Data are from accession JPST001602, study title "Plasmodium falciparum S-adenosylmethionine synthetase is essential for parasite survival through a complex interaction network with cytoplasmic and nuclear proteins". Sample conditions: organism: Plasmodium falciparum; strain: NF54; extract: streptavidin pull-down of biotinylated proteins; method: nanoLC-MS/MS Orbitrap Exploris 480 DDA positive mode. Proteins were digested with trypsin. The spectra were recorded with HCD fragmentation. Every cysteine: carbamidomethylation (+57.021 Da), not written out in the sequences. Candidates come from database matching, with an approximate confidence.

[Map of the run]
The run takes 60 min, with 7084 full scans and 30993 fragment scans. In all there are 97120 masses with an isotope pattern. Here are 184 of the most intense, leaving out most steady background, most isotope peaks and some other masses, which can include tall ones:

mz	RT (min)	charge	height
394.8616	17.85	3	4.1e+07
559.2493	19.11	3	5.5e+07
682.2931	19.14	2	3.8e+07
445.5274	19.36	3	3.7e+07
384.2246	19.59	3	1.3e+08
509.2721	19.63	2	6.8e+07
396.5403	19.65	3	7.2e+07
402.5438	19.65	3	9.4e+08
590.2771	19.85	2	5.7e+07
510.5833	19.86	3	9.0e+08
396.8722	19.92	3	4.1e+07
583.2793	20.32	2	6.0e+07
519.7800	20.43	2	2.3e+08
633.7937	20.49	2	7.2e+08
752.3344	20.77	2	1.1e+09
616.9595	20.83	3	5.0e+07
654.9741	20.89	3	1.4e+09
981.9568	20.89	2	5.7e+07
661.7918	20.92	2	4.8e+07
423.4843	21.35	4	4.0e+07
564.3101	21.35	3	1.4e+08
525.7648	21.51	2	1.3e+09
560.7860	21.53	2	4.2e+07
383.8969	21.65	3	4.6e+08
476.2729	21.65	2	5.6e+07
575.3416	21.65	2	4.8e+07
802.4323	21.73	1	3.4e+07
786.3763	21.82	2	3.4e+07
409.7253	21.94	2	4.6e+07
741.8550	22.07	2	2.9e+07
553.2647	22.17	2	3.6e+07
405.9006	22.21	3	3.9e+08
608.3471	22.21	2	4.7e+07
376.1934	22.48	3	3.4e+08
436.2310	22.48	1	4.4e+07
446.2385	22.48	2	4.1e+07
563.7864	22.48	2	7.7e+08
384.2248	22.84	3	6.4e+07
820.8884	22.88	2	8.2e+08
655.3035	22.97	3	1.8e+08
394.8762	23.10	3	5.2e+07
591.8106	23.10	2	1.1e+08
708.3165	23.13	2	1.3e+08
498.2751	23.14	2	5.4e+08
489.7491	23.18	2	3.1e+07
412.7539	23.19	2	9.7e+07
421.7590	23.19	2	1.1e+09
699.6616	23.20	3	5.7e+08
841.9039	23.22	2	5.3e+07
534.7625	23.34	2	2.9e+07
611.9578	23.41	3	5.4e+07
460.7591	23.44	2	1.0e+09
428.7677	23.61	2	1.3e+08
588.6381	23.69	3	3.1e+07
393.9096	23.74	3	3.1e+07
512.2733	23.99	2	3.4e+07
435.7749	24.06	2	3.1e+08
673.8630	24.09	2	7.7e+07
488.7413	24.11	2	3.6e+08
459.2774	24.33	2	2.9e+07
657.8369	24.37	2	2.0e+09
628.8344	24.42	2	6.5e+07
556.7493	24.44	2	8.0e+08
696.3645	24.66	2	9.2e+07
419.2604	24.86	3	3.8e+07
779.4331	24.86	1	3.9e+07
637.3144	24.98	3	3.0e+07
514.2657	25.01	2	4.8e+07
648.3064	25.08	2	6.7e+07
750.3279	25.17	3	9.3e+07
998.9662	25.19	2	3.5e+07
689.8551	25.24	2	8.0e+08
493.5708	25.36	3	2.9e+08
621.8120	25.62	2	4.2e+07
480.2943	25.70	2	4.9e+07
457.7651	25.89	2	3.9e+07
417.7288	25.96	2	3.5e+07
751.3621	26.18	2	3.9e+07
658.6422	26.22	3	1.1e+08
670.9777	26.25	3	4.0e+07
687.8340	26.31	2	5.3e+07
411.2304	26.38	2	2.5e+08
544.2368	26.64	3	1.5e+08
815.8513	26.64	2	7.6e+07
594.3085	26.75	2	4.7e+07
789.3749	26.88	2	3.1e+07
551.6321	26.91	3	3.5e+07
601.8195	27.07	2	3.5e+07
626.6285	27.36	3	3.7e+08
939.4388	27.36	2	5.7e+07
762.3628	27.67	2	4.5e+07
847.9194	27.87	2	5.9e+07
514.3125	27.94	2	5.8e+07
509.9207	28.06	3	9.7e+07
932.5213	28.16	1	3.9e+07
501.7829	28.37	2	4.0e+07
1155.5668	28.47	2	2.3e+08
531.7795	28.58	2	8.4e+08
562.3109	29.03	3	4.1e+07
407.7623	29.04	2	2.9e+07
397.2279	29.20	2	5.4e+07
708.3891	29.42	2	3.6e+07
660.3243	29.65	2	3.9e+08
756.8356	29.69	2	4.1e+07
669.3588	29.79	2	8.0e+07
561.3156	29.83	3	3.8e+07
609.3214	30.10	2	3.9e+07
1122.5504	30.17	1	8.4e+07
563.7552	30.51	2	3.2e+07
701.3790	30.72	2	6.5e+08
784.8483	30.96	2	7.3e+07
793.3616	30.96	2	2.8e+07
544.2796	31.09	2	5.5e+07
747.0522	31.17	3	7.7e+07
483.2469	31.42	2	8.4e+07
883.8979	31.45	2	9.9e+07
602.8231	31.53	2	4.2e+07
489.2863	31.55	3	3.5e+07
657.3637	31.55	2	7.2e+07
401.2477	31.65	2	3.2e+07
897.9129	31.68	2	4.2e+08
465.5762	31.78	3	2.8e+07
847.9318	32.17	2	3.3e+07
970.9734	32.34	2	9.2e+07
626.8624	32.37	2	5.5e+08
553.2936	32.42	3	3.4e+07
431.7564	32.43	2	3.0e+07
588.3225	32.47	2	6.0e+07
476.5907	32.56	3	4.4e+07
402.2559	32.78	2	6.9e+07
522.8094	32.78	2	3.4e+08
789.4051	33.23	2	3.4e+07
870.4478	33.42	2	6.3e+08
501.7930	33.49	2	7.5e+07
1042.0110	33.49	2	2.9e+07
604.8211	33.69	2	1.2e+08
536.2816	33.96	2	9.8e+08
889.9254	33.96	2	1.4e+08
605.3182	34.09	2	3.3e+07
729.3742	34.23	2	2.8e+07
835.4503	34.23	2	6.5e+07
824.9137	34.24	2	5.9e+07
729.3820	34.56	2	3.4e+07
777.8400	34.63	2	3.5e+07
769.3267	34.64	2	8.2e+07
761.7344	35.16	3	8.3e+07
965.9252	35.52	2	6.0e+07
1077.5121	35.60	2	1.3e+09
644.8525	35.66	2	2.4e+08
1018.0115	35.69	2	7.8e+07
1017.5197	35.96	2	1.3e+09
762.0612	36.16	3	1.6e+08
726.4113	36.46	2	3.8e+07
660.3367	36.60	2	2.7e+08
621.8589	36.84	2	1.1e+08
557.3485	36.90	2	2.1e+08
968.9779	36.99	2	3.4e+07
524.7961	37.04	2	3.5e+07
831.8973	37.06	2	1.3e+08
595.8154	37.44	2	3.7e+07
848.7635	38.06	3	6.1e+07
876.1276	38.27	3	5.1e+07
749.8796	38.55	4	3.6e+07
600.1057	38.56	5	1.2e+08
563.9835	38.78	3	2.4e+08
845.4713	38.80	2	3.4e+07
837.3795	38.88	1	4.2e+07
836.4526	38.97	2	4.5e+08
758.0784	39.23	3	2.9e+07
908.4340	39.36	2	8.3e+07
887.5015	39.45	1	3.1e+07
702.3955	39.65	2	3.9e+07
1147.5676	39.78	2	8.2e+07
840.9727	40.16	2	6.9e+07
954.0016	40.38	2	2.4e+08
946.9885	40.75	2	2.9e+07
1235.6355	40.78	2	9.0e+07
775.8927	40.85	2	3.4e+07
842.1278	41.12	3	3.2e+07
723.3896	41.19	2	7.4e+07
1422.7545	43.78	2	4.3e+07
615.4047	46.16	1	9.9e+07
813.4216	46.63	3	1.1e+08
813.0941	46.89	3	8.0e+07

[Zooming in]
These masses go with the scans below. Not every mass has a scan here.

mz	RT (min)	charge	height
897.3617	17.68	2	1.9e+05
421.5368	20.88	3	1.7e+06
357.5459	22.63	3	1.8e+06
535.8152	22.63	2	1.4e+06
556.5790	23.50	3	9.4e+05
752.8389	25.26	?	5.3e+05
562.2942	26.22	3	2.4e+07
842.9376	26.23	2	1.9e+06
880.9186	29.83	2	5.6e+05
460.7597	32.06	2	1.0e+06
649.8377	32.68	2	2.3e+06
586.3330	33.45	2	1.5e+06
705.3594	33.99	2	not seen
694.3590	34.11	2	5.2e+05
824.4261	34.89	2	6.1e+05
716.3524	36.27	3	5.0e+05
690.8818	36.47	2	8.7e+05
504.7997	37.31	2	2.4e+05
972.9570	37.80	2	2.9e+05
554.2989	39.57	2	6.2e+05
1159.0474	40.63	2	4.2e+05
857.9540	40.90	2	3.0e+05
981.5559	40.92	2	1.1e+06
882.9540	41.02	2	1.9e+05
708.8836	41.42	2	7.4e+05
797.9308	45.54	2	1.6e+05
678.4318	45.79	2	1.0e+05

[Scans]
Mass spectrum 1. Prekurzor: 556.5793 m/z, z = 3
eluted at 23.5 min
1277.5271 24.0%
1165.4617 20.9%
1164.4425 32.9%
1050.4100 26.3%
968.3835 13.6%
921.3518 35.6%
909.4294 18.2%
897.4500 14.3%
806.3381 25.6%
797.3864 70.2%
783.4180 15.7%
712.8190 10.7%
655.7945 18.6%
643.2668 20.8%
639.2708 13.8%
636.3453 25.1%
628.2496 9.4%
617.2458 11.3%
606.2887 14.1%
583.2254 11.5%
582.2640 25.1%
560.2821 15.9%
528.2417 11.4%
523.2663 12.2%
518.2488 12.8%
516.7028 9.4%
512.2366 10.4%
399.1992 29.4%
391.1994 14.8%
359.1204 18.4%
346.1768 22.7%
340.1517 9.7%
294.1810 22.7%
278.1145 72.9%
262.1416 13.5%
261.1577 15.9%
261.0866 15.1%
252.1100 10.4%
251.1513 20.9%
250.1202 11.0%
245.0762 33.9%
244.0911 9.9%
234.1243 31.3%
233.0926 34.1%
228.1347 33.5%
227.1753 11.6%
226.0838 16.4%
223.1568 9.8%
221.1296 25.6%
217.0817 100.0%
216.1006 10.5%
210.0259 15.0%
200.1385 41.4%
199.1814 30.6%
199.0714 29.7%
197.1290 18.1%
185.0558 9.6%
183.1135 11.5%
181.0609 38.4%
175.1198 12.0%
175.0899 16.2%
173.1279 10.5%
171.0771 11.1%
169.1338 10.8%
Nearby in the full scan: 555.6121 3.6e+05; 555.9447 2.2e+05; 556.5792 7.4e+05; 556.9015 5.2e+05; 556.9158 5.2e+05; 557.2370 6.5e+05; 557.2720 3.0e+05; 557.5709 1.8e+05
Fragment matches:
250.1202	a2
261.0866	b2-NH3
262.1416	y2
278.1145	b2
359.1204	int. NED
391.1994	b3
399.1992	y3
516.7028	y8-H2O++
528.2417	y4
639.2708	y10++
643.2668	y5
806.3381	y6
921.3518	y7
1050.4100	y8
1164.4425	y9
1277.5271	y10
Candidate peptides:
  YNILNEDYDEHDK, 0.99

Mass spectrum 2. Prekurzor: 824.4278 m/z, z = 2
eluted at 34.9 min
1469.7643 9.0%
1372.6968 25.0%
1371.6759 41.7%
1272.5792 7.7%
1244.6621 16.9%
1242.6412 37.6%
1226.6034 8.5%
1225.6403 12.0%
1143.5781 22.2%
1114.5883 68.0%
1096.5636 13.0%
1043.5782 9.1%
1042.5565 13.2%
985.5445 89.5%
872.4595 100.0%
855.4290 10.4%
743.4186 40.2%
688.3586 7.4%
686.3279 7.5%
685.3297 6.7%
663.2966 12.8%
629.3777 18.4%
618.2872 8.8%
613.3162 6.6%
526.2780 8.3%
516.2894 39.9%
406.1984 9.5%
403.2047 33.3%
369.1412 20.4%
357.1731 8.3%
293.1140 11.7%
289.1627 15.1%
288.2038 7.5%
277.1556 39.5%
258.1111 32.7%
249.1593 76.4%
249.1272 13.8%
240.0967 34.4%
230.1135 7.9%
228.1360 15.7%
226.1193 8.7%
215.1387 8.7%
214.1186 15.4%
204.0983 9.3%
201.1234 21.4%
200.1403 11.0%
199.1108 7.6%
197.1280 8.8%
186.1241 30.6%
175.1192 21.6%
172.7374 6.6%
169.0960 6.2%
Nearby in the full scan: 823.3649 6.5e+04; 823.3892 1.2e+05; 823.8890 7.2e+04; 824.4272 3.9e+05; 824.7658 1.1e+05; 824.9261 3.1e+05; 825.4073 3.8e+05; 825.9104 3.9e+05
Fragment matches:
175.1192	y1
200.1403	int. NI-CO
228.1360	int. NI
230.1135	int. EQ-CO
240.0967	int. EQ-H2O
249.1593	a2
258.1111	int. EQ
277.1556	b2
289.1627	y2
293.1140	int. YE
403.2047	y3
406.1984	b3
516.2894	y4
613.3162	y10-NH3++
629.3777	y5
663.2966	b5
743.4186	y6
855.4290	y7-NH3
872.4595	y7
985.5445	y8
1114.5883	y9
1242.6412	y10
Candidate peptides:
  LYEQEIENILNNR, 0.90

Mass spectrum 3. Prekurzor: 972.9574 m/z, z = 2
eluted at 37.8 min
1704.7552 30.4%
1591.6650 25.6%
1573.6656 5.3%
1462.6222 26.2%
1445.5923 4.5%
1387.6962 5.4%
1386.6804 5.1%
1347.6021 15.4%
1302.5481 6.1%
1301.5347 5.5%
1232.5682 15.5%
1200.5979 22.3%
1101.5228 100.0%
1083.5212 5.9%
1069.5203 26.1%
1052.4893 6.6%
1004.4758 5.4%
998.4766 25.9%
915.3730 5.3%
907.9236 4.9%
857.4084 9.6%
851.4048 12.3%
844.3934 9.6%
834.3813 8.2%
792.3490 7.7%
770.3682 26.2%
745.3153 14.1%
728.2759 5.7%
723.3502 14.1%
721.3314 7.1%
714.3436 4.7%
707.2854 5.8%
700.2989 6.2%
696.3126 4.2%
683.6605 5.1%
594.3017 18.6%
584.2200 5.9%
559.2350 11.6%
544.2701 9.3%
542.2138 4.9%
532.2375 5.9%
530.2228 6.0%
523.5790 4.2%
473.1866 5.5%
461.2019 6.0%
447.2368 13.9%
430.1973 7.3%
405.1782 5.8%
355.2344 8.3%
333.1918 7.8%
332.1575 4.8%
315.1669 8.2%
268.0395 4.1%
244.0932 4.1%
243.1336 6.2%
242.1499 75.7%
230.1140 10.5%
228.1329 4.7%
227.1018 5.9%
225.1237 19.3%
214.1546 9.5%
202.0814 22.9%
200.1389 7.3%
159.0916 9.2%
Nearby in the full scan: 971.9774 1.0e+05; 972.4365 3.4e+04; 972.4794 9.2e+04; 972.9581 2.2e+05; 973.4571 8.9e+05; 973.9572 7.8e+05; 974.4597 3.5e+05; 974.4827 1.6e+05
Fragment matches:
159.0916	imm. W
202.0814	b2
315.1669	b3
430.1973	b4
461.2019	int. FSPE
530.2228	int. DEWV
542.2138	b5-NH3
544.2701	y4
559.2350	b5
728.2759	b6-NH3
745.3153	b6
770.3682	y6
844.3934	b7
857.4084	y7
1004.4758	y8
1083.5212	y9-H2O
1101.5228	y9
1200.5979	y10
1386.6804	y11
Candidate peptides:
  SNIDEWVPFSPEYAYK, 0.99
Likely interfering peptide: LQLEDDYAFQEFNWK, 2+, precursor 973.45. Ions: b2 242.1499, y2 333.1918, b3 355.2344, y3 447.2368, y4 594.3017, y5 723.3502, y6 851.4048, y7 998.4766, y9 1232.5682, y10 1347.6021, y11 1462.6222, y12 1591.6650, y13 1704.7552

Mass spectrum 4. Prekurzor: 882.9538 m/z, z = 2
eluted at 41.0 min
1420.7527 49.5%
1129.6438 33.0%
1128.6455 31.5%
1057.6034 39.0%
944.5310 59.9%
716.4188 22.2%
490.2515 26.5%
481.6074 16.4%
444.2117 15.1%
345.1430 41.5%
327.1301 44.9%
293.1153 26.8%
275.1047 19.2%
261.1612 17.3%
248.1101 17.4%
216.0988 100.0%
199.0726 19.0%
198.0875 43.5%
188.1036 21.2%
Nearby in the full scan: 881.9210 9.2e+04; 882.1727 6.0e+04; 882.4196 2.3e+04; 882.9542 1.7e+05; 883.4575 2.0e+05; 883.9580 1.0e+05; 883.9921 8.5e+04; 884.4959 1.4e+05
Fragment matches:
188.1036	a2
198.0875	b2-H2O
199.0726	b2-NH3
216.0988	b2
275.1047	int. EY-H2O
293.1153	int. EY
327.1301	b3-H2O
345.1430	b3
490.2515	y4
716.4188	y6
944.5310	y8
1057.6034	y9
1128.6455	y10
1129.6438	y10 M+1
1420.7527	y12
Candidate peptides:
  NTEYEAIDLLIEVDK, 0.99

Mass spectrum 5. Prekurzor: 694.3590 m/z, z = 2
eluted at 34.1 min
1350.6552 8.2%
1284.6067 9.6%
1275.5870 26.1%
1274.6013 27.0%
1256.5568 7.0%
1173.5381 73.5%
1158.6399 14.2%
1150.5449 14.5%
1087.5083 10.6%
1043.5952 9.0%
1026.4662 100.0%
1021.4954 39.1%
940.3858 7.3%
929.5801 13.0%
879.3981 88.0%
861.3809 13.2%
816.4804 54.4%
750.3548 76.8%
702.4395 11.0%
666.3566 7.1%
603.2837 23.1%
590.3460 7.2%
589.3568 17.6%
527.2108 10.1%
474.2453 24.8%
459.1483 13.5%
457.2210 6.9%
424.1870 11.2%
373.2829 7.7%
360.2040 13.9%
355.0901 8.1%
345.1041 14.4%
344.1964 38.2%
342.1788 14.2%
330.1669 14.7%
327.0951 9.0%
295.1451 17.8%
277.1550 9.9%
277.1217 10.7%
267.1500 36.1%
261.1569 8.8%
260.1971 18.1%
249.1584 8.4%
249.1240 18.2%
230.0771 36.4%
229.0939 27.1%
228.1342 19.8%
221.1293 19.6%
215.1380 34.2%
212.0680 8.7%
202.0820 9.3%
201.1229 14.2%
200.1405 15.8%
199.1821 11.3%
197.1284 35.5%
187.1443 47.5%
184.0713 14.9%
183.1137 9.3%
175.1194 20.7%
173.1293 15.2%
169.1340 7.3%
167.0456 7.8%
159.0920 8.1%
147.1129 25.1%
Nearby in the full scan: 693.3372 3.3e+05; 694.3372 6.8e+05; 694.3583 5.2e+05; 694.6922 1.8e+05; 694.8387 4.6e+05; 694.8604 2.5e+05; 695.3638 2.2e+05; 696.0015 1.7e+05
Fragment matches:
147.1129	y1
202.0820	a2
212.0680	b2-H2O
230.0771	b2
260.1971	y2
327.0951	b3-H2O
345.1041	b3
373.2829	y3
459.1483	b4
589.3568	y5
702.4395	y6
816.4804	y7
1158.6399	y10
Candidate peptides:
  NDDNINISEILK, 0.99
Likely interfering peptide: ITFFEFENGQR, 2+, precursor 694.34. Ions: y1 175.1194, b2 215.1380, y4 474.2453, y5 603.2837, y6 750.3548, y7 879.3981, y8 1026.4662, y9 1173.5381

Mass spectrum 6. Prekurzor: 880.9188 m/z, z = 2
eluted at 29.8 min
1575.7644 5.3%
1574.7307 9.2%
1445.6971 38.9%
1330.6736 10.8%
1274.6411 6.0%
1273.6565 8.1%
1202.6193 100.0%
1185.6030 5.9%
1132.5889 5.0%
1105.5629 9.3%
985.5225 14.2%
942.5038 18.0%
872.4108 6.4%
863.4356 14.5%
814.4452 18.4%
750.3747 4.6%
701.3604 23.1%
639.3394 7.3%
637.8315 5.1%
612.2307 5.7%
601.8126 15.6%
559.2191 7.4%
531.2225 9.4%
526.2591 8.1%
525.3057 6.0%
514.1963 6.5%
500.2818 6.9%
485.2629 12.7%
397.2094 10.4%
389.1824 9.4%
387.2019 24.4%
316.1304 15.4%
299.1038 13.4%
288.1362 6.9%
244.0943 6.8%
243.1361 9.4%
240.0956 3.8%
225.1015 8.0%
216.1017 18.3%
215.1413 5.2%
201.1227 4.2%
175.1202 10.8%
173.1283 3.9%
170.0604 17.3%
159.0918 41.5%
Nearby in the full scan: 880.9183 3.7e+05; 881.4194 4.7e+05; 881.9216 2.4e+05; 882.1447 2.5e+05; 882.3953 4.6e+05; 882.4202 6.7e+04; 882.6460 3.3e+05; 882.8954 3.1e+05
Fragment matches:
159.0918	imm. W
173.1283	int. LS-CO
175.1202	y1
201.1227	int. LS
244.0943	int. N[+0.9840]GA
288.1362	a2
316.1304	b2
387.2019	y3
389.1824	int. PYQ
500.2818	y4
531.2225	a5
559.2191	b5
601.8126	y10++
701.3604	y6
814.4452	y7
872.4108	precursor-NH3++
942.5038	y8
1105.5629	y9
1185.6030	y10-NH3
1202.6193	y10
1273.6565	y11
1330.6736	y12
1445.6971	y13
1574.7307	y14
Candidate peptides:
  WEN[+0.9840]GAPYQLSNLPDR, 0.99

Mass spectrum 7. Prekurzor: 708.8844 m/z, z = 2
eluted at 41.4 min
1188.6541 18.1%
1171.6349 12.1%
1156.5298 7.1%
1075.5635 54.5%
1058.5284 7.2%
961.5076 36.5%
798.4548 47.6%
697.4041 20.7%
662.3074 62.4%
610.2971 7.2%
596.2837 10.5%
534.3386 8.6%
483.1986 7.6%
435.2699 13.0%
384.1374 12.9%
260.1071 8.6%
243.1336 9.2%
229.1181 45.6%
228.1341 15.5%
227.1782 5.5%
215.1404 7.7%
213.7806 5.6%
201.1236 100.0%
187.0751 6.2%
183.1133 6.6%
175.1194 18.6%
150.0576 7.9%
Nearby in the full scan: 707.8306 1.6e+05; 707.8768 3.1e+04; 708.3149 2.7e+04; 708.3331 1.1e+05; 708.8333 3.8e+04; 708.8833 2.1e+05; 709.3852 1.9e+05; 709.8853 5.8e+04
Fragment matches:
175.1194	y1
201.1236	a2
228.1341	int. LN
229.1181	b2
435.2699	y3
534.3386	y4
697.4041	y5
798.4548	y6
961.5076	y7
1058.5284	y8-NH3
1075.5635	y8
1171.6349	y9-NH3
1188.6541	y9
Candidate peptides:
  DILNYTYVFIR, 0.99

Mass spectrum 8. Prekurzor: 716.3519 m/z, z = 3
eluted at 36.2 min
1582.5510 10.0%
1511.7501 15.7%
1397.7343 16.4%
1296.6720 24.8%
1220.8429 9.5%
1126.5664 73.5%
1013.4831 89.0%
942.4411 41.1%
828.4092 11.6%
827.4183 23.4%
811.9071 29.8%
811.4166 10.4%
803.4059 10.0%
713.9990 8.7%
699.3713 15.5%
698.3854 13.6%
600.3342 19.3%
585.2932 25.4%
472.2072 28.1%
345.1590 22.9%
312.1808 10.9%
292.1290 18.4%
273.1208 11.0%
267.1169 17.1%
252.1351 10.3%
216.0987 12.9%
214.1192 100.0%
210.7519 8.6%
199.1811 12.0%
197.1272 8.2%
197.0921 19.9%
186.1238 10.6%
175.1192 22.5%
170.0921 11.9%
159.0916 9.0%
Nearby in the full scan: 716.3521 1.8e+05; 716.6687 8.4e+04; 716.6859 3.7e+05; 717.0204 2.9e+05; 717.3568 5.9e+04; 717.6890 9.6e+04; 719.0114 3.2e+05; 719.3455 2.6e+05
Fragment matches:
175.1192	y1
186.1238	a2
197.0921	b2-NH3
214.1192	b2
216.0987	int. NT
273.1208	int. NTG
292.1290	int. YQ
312.1808	y2
345.1590	b3
472.2072	y3
585.2932	y4
698.3854	y5
699.3713	y12++
811.4166	y14-H2O++
811.9071	y14-NH3++
827.4183	y6
942.4411	y7
1013.4831	y8
1126.5664	y9
1296.6720	y11
1397.7343	y12
1511.7501	y13
Candidate peptides:
  VNMYQNTGIIADEILCHR, 0.99

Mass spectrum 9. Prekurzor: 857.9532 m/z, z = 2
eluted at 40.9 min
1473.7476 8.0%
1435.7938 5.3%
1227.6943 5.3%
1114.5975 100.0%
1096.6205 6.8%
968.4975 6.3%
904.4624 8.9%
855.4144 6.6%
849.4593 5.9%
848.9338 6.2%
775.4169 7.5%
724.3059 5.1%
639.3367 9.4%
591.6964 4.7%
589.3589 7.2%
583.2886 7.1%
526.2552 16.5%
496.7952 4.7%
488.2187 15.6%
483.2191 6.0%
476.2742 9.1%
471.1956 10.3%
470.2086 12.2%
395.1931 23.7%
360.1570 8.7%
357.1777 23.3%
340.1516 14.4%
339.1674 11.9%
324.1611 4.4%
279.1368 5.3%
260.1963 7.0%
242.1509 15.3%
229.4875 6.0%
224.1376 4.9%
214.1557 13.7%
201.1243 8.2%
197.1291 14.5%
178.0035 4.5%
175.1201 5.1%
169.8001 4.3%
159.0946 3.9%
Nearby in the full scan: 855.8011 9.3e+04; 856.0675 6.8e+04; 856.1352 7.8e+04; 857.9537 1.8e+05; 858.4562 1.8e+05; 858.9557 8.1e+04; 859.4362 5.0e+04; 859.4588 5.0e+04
Fragment matches:
201.1243	int. IS
214.1557	a2
224.1376	b2-H2O
242.1509	b2
260.1963	y2
339.1674	b3-H2O
340.1516	b3-NH3
357.1777	b3
360.1570	int. LDM
470.2086	b4-H2O
471.1956	b4-NH3
476.2742	y4
488.2187	b4
526.2552	int. PLEAD
583.2886	b5-H2O
589.3589	y5
639.3367	int. PLEADI
775.4169	y7
848.9338	precursor-H2O++
904.4624	y8
1114.5975	y10
1227.6943	y11
1473.7476	y13
Candidate peptides:
  QLDMLPLEADISEIK, 0.99

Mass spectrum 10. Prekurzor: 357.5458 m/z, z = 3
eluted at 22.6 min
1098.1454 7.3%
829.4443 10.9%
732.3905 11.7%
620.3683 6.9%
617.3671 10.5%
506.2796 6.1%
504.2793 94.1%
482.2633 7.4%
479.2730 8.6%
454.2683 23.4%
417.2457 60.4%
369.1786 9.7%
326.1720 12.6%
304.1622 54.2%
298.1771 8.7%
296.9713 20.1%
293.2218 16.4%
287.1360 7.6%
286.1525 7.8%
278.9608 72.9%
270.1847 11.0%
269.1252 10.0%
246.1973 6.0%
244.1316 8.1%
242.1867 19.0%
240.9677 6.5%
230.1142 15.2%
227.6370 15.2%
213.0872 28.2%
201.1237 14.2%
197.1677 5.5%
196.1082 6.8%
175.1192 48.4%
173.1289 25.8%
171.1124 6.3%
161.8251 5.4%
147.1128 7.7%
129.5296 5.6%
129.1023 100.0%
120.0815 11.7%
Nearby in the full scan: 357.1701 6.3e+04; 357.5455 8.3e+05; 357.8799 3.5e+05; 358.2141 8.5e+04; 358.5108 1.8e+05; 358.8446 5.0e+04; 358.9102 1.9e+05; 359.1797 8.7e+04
Fragment matches:
173.1289	int. IS-CO
175.1192	y1
201.1237	int. IS
213.0872	int. PD
227.6370	b4++
242.1867	b2
244.1316	y4-NH3++
286.1525	y2-H2O
287.1360	y2-NH3
304.1622	y2
326.1720	int. PDI
417.2457	y3
454.2683	b4
479.2730	y8++
504.2793	y4
617.3671	y5
732.3905	y6
829.4443	y7
Candidate peptides:
  LKPDISLER, 0.99

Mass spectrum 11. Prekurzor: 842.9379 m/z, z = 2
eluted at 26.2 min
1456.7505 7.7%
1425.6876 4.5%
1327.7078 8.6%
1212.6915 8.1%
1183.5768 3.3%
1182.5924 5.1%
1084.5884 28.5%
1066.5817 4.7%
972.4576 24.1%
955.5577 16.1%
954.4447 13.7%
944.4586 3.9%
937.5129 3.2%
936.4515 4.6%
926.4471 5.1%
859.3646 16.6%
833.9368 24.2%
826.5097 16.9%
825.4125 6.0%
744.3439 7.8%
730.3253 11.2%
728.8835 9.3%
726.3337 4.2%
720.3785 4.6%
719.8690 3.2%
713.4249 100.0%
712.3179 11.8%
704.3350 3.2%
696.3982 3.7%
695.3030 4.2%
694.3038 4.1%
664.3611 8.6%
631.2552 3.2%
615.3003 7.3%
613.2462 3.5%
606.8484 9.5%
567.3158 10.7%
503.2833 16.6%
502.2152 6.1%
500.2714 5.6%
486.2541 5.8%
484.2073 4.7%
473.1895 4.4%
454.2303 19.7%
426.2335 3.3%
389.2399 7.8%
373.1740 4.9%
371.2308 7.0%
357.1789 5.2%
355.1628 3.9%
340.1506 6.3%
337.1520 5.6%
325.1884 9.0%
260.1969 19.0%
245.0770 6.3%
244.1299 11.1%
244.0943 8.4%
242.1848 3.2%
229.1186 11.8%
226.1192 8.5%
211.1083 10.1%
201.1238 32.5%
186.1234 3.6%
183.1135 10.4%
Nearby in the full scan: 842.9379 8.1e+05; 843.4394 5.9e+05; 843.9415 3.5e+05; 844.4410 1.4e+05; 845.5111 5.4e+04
Fragment matches:
201.1238	a2
211.1083	b2-H2O
229.1186	b2
242.1848	y2-H2O
244.0943	int. NE
244.1299	int. DK
245.0770	int. ED
260.1969	y2
325.1884	int. PIN
340.1506	b3-H2O
355.1628	int. EDK-H2O
357.1789	int. INE
371.2308	y3-H2O
373.1740	int. EDK
389.2399	y3
454.2303	int. PINE
473.1895	b4
486.2541	y4-NH3
500.2714	int. KEEI
502.2152	int. EDKE
503.2833	y4
567.3158	int. PINEL
606.8484	y10++
664.3611	y11++
696.3982	y6-NH3
704.3350	b12-H2O++
712.3179	b6-H2O
713.4249	y6
719.8690	y12-H2O++
720.3785	y12-NH3++
728.8835	y12++
730.3253	b6
826.5097	y7
833.9368	precursor-H2O++
859.3646	b7
944.4586	a8
954.4447	b8-H2O
955.5577	y8
972.4576	b8
1066.5817	y9-H2O
1084.5884	y9
1182.5924	b10
1212.6915	y10
1327.7078	y11
1425.6876	b12
1456.7505	y12
Candidate peptides:
  EVEDKEEIPINELK, 0.99

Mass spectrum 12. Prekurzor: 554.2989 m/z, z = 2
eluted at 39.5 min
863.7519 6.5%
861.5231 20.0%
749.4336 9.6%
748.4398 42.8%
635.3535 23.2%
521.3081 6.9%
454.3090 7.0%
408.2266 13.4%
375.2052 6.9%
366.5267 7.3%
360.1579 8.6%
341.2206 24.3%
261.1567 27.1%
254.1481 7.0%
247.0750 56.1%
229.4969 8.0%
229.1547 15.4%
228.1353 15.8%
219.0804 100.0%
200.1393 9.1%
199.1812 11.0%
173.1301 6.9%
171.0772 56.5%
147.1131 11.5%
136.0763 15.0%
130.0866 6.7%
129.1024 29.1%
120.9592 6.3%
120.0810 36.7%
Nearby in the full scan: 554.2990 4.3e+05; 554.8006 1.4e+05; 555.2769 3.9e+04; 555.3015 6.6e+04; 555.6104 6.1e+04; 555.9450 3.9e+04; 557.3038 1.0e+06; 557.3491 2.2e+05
Fragment matches:
120.0810	imm. F
129.1024	y1-H2O
130.0866	y1-NH3
147.1131	y1
200.1393	int. LN-CO
219.0804	a2
228.1353	int. LN
247.0750	b2
261.1567	y2
341.2206	int. LLN
360.1579	b3
375.2052	int. NLF
408.2266	y3
521.3081	y4
635.3535	y5
748.4398	y6
861.5231	y7
Candidate peptides:
  DMLLNLFNK, 0.99

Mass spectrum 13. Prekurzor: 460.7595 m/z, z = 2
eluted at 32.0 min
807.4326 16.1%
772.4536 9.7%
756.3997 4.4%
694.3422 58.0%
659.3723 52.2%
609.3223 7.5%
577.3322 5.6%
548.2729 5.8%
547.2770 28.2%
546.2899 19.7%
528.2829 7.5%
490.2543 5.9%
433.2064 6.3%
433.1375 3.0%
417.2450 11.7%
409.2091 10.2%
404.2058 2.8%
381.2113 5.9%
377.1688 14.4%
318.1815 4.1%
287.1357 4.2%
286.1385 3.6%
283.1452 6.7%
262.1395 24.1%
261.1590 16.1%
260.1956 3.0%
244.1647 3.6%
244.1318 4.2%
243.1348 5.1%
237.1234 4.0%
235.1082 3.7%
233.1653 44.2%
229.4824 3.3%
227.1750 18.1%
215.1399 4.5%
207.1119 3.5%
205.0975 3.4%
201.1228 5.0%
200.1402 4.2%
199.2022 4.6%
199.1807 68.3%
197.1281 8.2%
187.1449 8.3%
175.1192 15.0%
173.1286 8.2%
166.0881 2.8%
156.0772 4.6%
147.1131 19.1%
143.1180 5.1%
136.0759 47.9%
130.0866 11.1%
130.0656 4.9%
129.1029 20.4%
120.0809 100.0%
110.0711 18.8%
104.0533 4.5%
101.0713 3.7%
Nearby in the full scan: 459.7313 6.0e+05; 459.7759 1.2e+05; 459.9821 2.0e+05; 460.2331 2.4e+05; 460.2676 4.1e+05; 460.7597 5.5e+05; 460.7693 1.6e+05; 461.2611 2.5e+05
Fragment matches:
120.0809	imm. F
129.1029	y1-H2O
130.0866	y1-NH3
147.1131	y1
199.1807	a2
205.0975	int. FG
227.1750	b2
233.1653	int. LF-CO
244.1318	y2-H2O
261.1590	int. LF
262.1395	y2
286.1385	int. GID
318.1815	int. LFG
377.1688	y3
433.2064	int. FGID
490.2543	y4
547.2770	y5
659.3723	b6
694.3422	y6
756.3997	b7-H2O
807.4326	y7
Candidate peptides:
  LLFGIDDK, 0.99

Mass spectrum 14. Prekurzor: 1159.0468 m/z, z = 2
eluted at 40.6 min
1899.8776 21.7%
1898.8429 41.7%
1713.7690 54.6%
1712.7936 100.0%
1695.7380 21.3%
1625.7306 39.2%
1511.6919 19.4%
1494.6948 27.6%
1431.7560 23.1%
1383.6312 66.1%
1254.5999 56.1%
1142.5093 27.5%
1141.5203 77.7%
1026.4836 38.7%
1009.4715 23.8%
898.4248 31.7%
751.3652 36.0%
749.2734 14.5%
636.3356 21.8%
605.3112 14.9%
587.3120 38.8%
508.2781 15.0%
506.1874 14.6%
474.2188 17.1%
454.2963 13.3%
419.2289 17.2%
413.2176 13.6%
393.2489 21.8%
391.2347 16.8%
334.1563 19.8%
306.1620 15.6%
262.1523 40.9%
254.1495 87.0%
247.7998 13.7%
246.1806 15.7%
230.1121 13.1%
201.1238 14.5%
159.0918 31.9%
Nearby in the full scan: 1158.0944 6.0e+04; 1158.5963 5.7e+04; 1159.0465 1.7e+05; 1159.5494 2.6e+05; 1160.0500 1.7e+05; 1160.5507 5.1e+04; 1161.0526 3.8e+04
Fragment matches:
159.0918	imm. W
201.1238	int. SI
246.1806	y2
254.1495	b3-H2O
306.1620	int. FW-CO
334.1563	int. FW
391.2347	a4
393.2489	y3
419.2289	b4
506.1874	int. DQFD
508.2781	y4
605.3112	b5
636.3356	y5
751.3652	y6
898.4248	y7
1009.4715	y8-NH3
1026.4836	y8
1141.5203	y9
1254.5999	y10
1383.6312	y11
1494.6948	y12-NH3
1511.6919	y12
1625.7306	y13
1695.7380	y14-NH3
1712.7936	y14
1898.8429	y15
Candidate peptides:
  ASIFWSNQEIDQFDQDFVK, 0.99

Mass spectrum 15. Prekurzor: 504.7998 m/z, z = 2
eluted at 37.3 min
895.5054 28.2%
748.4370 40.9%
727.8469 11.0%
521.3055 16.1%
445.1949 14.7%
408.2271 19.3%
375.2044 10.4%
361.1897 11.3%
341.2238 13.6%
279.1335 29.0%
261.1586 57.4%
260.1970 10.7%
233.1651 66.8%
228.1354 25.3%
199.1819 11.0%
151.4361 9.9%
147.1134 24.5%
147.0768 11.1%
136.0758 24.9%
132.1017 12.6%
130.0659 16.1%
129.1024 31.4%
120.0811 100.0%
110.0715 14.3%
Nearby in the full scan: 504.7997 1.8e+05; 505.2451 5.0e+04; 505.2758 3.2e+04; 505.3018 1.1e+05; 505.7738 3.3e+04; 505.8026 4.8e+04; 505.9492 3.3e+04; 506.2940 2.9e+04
Fragment matches:
120.0811	imm. F
129.1024	y1-H2O
147.1134	y1
228.1354	int. LN
233.1651	a2
261.1586	b2
375.2044	int. FLN
408.2271	y3
521.3055	y4
748.4370	b6
895.5054	y7
Candidate peptides:
  IFLNIFNK, 0.98

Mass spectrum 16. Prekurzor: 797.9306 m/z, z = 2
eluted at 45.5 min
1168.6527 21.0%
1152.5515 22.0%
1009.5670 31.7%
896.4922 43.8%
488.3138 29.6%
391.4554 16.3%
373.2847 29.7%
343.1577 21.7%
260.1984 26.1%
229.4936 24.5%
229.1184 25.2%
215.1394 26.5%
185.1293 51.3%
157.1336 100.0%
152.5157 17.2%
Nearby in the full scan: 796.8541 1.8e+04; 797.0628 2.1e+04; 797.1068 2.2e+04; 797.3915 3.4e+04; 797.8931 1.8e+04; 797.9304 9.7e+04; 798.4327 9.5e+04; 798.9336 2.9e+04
Fragment matches:
157.1336	a2
185.1293	b2
215.1394	int. TI
229.1184	int. DL
260.1984	y2
373.2847	y3
488.3138	y4
896.4922	y7
1009.5670	y8
Candidate peptides:
  ALENGTINFFDLLK, 0.90

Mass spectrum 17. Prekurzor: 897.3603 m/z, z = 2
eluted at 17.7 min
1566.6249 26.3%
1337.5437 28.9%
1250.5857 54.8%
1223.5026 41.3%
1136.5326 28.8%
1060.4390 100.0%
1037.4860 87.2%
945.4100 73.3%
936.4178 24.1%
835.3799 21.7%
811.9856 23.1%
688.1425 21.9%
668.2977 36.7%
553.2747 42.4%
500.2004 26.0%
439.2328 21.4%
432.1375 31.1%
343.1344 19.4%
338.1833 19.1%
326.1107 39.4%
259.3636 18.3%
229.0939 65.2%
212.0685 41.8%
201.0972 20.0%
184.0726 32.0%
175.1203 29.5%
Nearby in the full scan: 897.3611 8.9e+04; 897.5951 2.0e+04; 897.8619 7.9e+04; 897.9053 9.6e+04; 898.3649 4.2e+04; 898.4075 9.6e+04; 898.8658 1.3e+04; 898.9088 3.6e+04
Fragment matches:
175.1203	y1
201.0972	a2
212.0685	b2-NH3
229.0939	b2
326.1107	b3-NH3
338.1833	y2
343.1344	b3
439.2328	y3
553.2747	y4
668.2977	y5
945.4100	y7
1060.4390	y8
1223.5026	y9
1337.5437	y10
Candidate peptides:
  NNNNNYDNYDNTYR, 0.99

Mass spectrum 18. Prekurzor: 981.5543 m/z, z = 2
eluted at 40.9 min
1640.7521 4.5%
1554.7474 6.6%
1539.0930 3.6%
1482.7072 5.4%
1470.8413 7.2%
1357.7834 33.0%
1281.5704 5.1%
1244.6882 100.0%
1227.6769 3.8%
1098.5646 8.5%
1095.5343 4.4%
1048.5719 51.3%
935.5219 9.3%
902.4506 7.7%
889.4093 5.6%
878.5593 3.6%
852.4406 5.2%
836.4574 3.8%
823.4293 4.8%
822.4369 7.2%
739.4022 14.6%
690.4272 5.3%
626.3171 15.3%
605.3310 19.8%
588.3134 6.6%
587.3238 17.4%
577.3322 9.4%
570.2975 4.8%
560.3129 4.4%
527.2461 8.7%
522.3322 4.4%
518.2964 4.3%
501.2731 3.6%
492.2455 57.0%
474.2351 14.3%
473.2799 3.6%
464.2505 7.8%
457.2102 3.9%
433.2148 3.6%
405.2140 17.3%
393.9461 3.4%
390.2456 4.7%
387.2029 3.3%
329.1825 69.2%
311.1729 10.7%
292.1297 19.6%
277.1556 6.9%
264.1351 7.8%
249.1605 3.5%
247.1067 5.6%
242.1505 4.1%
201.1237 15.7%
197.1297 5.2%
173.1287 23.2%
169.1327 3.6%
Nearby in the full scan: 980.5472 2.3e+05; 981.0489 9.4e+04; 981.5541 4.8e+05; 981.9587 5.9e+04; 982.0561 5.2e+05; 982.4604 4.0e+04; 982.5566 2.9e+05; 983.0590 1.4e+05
Fragment matches:
169.1327	int. PV-CO
173.1287	a2
197.1297	int. PV
201.1237	b2
242.1505	int. IQ
249.1605	int. YI-CO
264.1351	int. QY-CO
277.1556	int. YI
292.1297	int. QY
311.1729	b3-H2O
329.1825	b3
405.2140	int. IQY
464.2505	a4
474.2351	b4-H2O
492.2455	b4
518.2964	int. IQYI
522.3322	y4
527.2461	int. PVNSE
577.3322	a5
587.3238	b5-H2O
605.3310	b5
626.3171	int. PVNSEV
852.4406	y7
1048.5719	y9
1227.6769	y11-NH3
1244.6882	y11
1357.7834	y12
1470.8413	y13
Candidate peptides:
  SIQYILPVPVNSEVLYK, 0.99

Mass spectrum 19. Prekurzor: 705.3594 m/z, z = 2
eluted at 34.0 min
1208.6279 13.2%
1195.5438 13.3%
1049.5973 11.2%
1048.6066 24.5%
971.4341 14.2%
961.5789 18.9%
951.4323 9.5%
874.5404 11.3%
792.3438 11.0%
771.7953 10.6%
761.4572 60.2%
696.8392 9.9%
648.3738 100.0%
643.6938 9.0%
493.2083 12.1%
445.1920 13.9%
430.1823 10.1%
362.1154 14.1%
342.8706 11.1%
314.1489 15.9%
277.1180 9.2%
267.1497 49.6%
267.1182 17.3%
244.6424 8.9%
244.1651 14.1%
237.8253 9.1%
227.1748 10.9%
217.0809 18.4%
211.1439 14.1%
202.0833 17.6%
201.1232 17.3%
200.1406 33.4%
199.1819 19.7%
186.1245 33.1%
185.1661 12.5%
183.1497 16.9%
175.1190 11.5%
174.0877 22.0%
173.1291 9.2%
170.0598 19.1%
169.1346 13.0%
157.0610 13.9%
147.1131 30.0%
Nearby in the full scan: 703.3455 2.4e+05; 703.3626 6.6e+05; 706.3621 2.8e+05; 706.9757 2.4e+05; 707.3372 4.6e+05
Fragment matches:
147.1131	y1
174.0877	a2
202.0833	b2
362.1154	b3
648.3738	y6
696.8392	precursor-NH3++
761.4572	y7
874.5404	y8
961.5789	y9
1048.6066	y10
1208.6279	y11
Candidate peptides:
  NSCSSIIPSFGIK, 0.99

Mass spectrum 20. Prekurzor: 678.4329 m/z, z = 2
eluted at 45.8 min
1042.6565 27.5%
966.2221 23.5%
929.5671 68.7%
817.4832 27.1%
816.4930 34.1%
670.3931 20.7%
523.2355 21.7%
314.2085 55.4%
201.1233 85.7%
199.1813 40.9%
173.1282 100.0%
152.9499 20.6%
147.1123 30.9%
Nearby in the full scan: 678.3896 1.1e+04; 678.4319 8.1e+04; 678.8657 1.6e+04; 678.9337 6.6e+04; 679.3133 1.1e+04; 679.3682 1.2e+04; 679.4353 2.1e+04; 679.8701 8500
Fragment matches:
147.1123	y1
173.1282	a2
201.1233	b2
314.2085	b3
816.4930	y7
929.5671	y8
1042.6565	y9
Candidate peptides:
  SILILDLNTLIK, 0.90

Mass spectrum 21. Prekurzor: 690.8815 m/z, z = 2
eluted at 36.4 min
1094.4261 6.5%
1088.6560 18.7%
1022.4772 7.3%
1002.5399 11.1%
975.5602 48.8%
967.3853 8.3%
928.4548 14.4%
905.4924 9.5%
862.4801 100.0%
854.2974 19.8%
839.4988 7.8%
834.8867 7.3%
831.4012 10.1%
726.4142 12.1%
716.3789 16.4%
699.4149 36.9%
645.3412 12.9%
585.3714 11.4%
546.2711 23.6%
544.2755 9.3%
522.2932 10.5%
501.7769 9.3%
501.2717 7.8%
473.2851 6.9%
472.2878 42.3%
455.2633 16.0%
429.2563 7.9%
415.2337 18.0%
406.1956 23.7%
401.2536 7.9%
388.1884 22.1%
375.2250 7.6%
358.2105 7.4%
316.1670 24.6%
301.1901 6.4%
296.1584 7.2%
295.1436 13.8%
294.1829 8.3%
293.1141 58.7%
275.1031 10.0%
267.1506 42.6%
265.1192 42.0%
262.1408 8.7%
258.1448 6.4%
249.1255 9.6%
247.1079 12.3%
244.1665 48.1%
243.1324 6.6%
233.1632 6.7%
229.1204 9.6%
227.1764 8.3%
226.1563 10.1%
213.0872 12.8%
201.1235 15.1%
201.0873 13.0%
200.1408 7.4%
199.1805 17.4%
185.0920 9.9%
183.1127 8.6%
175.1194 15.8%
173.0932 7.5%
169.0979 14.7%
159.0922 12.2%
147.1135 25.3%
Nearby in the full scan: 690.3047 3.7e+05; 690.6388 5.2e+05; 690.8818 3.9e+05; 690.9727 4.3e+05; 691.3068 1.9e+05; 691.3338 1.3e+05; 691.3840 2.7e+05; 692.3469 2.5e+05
Fragment matches:
175.1194	y1
183.1127	int. SL-H2O
185.0920	int. PS
199.1805	int. LI-CO
201.1235	int. SL
227.1764	int. LI
265.1192	a2
275.1031	b2-H2O
293.1141	b2
358.2105	y3-NH3
388.1884	b3-H2O
406.1956	b3
455.2633	y4-NH3
472.2878	y4
501.2717	b4-H2O
585.3714	y5
699.4149	y6
862.4801	y7
975.5602	y8
1088.6560	y9
Candidate peptides:
  EYLIYNIPSLR, 0.99

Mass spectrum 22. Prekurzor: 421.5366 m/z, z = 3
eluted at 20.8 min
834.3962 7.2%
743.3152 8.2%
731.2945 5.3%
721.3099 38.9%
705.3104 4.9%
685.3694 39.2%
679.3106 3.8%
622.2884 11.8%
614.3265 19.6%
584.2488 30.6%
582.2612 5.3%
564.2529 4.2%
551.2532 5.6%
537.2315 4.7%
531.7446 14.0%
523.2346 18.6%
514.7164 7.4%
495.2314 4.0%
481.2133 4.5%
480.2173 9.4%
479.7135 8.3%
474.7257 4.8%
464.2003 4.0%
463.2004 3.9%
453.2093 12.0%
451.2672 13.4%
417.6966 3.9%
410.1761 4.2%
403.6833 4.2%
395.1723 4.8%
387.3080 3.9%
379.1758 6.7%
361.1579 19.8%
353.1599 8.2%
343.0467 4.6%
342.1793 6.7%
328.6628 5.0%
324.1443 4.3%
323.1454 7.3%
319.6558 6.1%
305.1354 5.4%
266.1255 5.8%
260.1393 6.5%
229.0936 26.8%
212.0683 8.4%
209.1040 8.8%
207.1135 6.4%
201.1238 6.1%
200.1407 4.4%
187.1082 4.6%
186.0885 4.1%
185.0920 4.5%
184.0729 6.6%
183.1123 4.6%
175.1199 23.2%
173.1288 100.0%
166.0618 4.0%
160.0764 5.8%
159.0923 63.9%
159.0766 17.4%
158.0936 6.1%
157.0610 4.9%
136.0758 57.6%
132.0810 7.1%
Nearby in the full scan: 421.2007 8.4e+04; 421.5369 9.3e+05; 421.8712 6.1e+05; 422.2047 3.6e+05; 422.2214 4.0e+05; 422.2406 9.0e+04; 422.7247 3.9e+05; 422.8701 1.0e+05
Fragment matches:
136.0758	imm. Y
158.0936	y1-NH3
173.1288	a2
175.1199	y1
183.1123	b2-H2O
201.1238	b2
229.0936	int. NN
342.1793	int. LNN
361.1579	y5++
417.6966	y6++
453.2093	y3
474.7257	y7++
523.2346	y8-NH3++
531.7446	y8++
584.2488	y4
721.3099	y5
834.3962	y6
Candidate peptides:
  SLNNIHMYDR, 0.99

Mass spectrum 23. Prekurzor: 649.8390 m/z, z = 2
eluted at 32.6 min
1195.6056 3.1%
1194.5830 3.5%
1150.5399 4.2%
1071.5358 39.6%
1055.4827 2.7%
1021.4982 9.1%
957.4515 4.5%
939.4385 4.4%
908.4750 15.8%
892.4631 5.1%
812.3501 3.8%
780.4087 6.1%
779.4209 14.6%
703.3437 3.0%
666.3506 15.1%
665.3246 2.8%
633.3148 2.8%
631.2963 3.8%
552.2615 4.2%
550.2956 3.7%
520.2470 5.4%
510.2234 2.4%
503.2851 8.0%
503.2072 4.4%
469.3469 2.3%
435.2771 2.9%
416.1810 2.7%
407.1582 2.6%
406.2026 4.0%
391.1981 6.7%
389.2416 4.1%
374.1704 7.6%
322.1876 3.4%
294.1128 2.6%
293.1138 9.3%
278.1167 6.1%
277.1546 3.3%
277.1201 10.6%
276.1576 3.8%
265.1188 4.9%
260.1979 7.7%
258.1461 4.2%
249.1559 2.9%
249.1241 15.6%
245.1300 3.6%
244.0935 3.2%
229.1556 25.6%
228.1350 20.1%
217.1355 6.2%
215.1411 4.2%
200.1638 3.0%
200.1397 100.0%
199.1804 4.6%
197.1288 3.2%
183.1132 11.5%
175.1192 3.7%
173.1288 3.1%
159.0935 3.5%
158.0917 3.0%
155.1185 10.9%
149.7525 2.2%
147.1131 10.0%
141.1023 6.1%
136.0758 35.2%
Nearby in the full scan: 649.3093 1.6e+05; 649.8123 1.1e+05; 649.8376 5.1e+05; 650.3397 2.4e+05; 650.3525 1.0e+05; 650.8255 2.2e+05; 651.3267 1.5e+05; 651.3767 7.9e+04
Fragment matches:
136.0758	imm. Y
147.1131	y1
200.1397	a2
228.1350	b2
244.0935	int. NE
260.1979	y2
265.1188	int. YE-CO
277.1546	int. IY
278.1167	int. YN
293.1138	int. YE
374.1704	b3-NH3
389.2416	y3
391.1981	b3
407.1582	int. YNE
503.2072	b4-NH3
503.2851	y4
520.2470	b4
666.3506	y5
779.4209	y6
908.4750	y7
1071.5358	y8
Candidate peptides:
  NIYEIYNELK, 0.99

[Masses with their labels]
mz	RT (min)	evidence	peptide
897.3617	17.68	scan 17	NNNNNYDNYDNTYR
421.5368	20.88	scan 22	SLNNIHMYDR
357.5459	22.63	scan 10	LKPDISLER
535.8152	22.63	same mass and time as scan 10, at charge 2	LKPDISLER
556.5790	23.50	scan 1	YNILNEDYDEHDK
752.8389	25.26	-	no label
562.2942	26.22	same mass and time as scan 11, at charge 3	EVEDKEEIPINELK
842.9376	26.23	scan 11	EVEDKEEIPINELK
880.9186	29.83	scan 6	WEN[+0.9840]GAPYQLSNLPDR
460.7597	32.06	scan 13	LLFGIDDK
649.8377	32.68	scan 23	NIYEIYNELK
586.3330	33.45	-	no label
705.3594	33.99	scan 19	NSCSSIIPSFGIK
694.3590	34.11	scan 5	NDDNINISEILK
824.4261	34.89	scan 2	LYEQEIENILNNR
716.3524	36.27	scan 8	VNMYQNTGIIADEILCHR
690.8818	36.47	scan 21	EYLIYNIPSLR
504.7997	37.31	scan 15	IFLNIFNK
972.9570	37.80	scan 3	SNIDEWVPFSPEYAYK
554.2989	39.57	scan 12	DMLLNLFNK
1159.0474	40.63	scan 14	ASIFWSNQEIDQFDQDFVK
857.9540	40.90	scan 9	QLDMLPLEADISEIK
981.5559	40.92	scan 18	SIQYILPVPVNSEVLYK
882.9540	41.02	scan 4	NTEYEAIDLLIEVDK
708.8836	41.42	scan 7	DILNYTYVFIR
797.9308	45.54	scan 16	ALENGTINFFDLLK
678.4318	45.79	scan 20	SILILDLNTLIK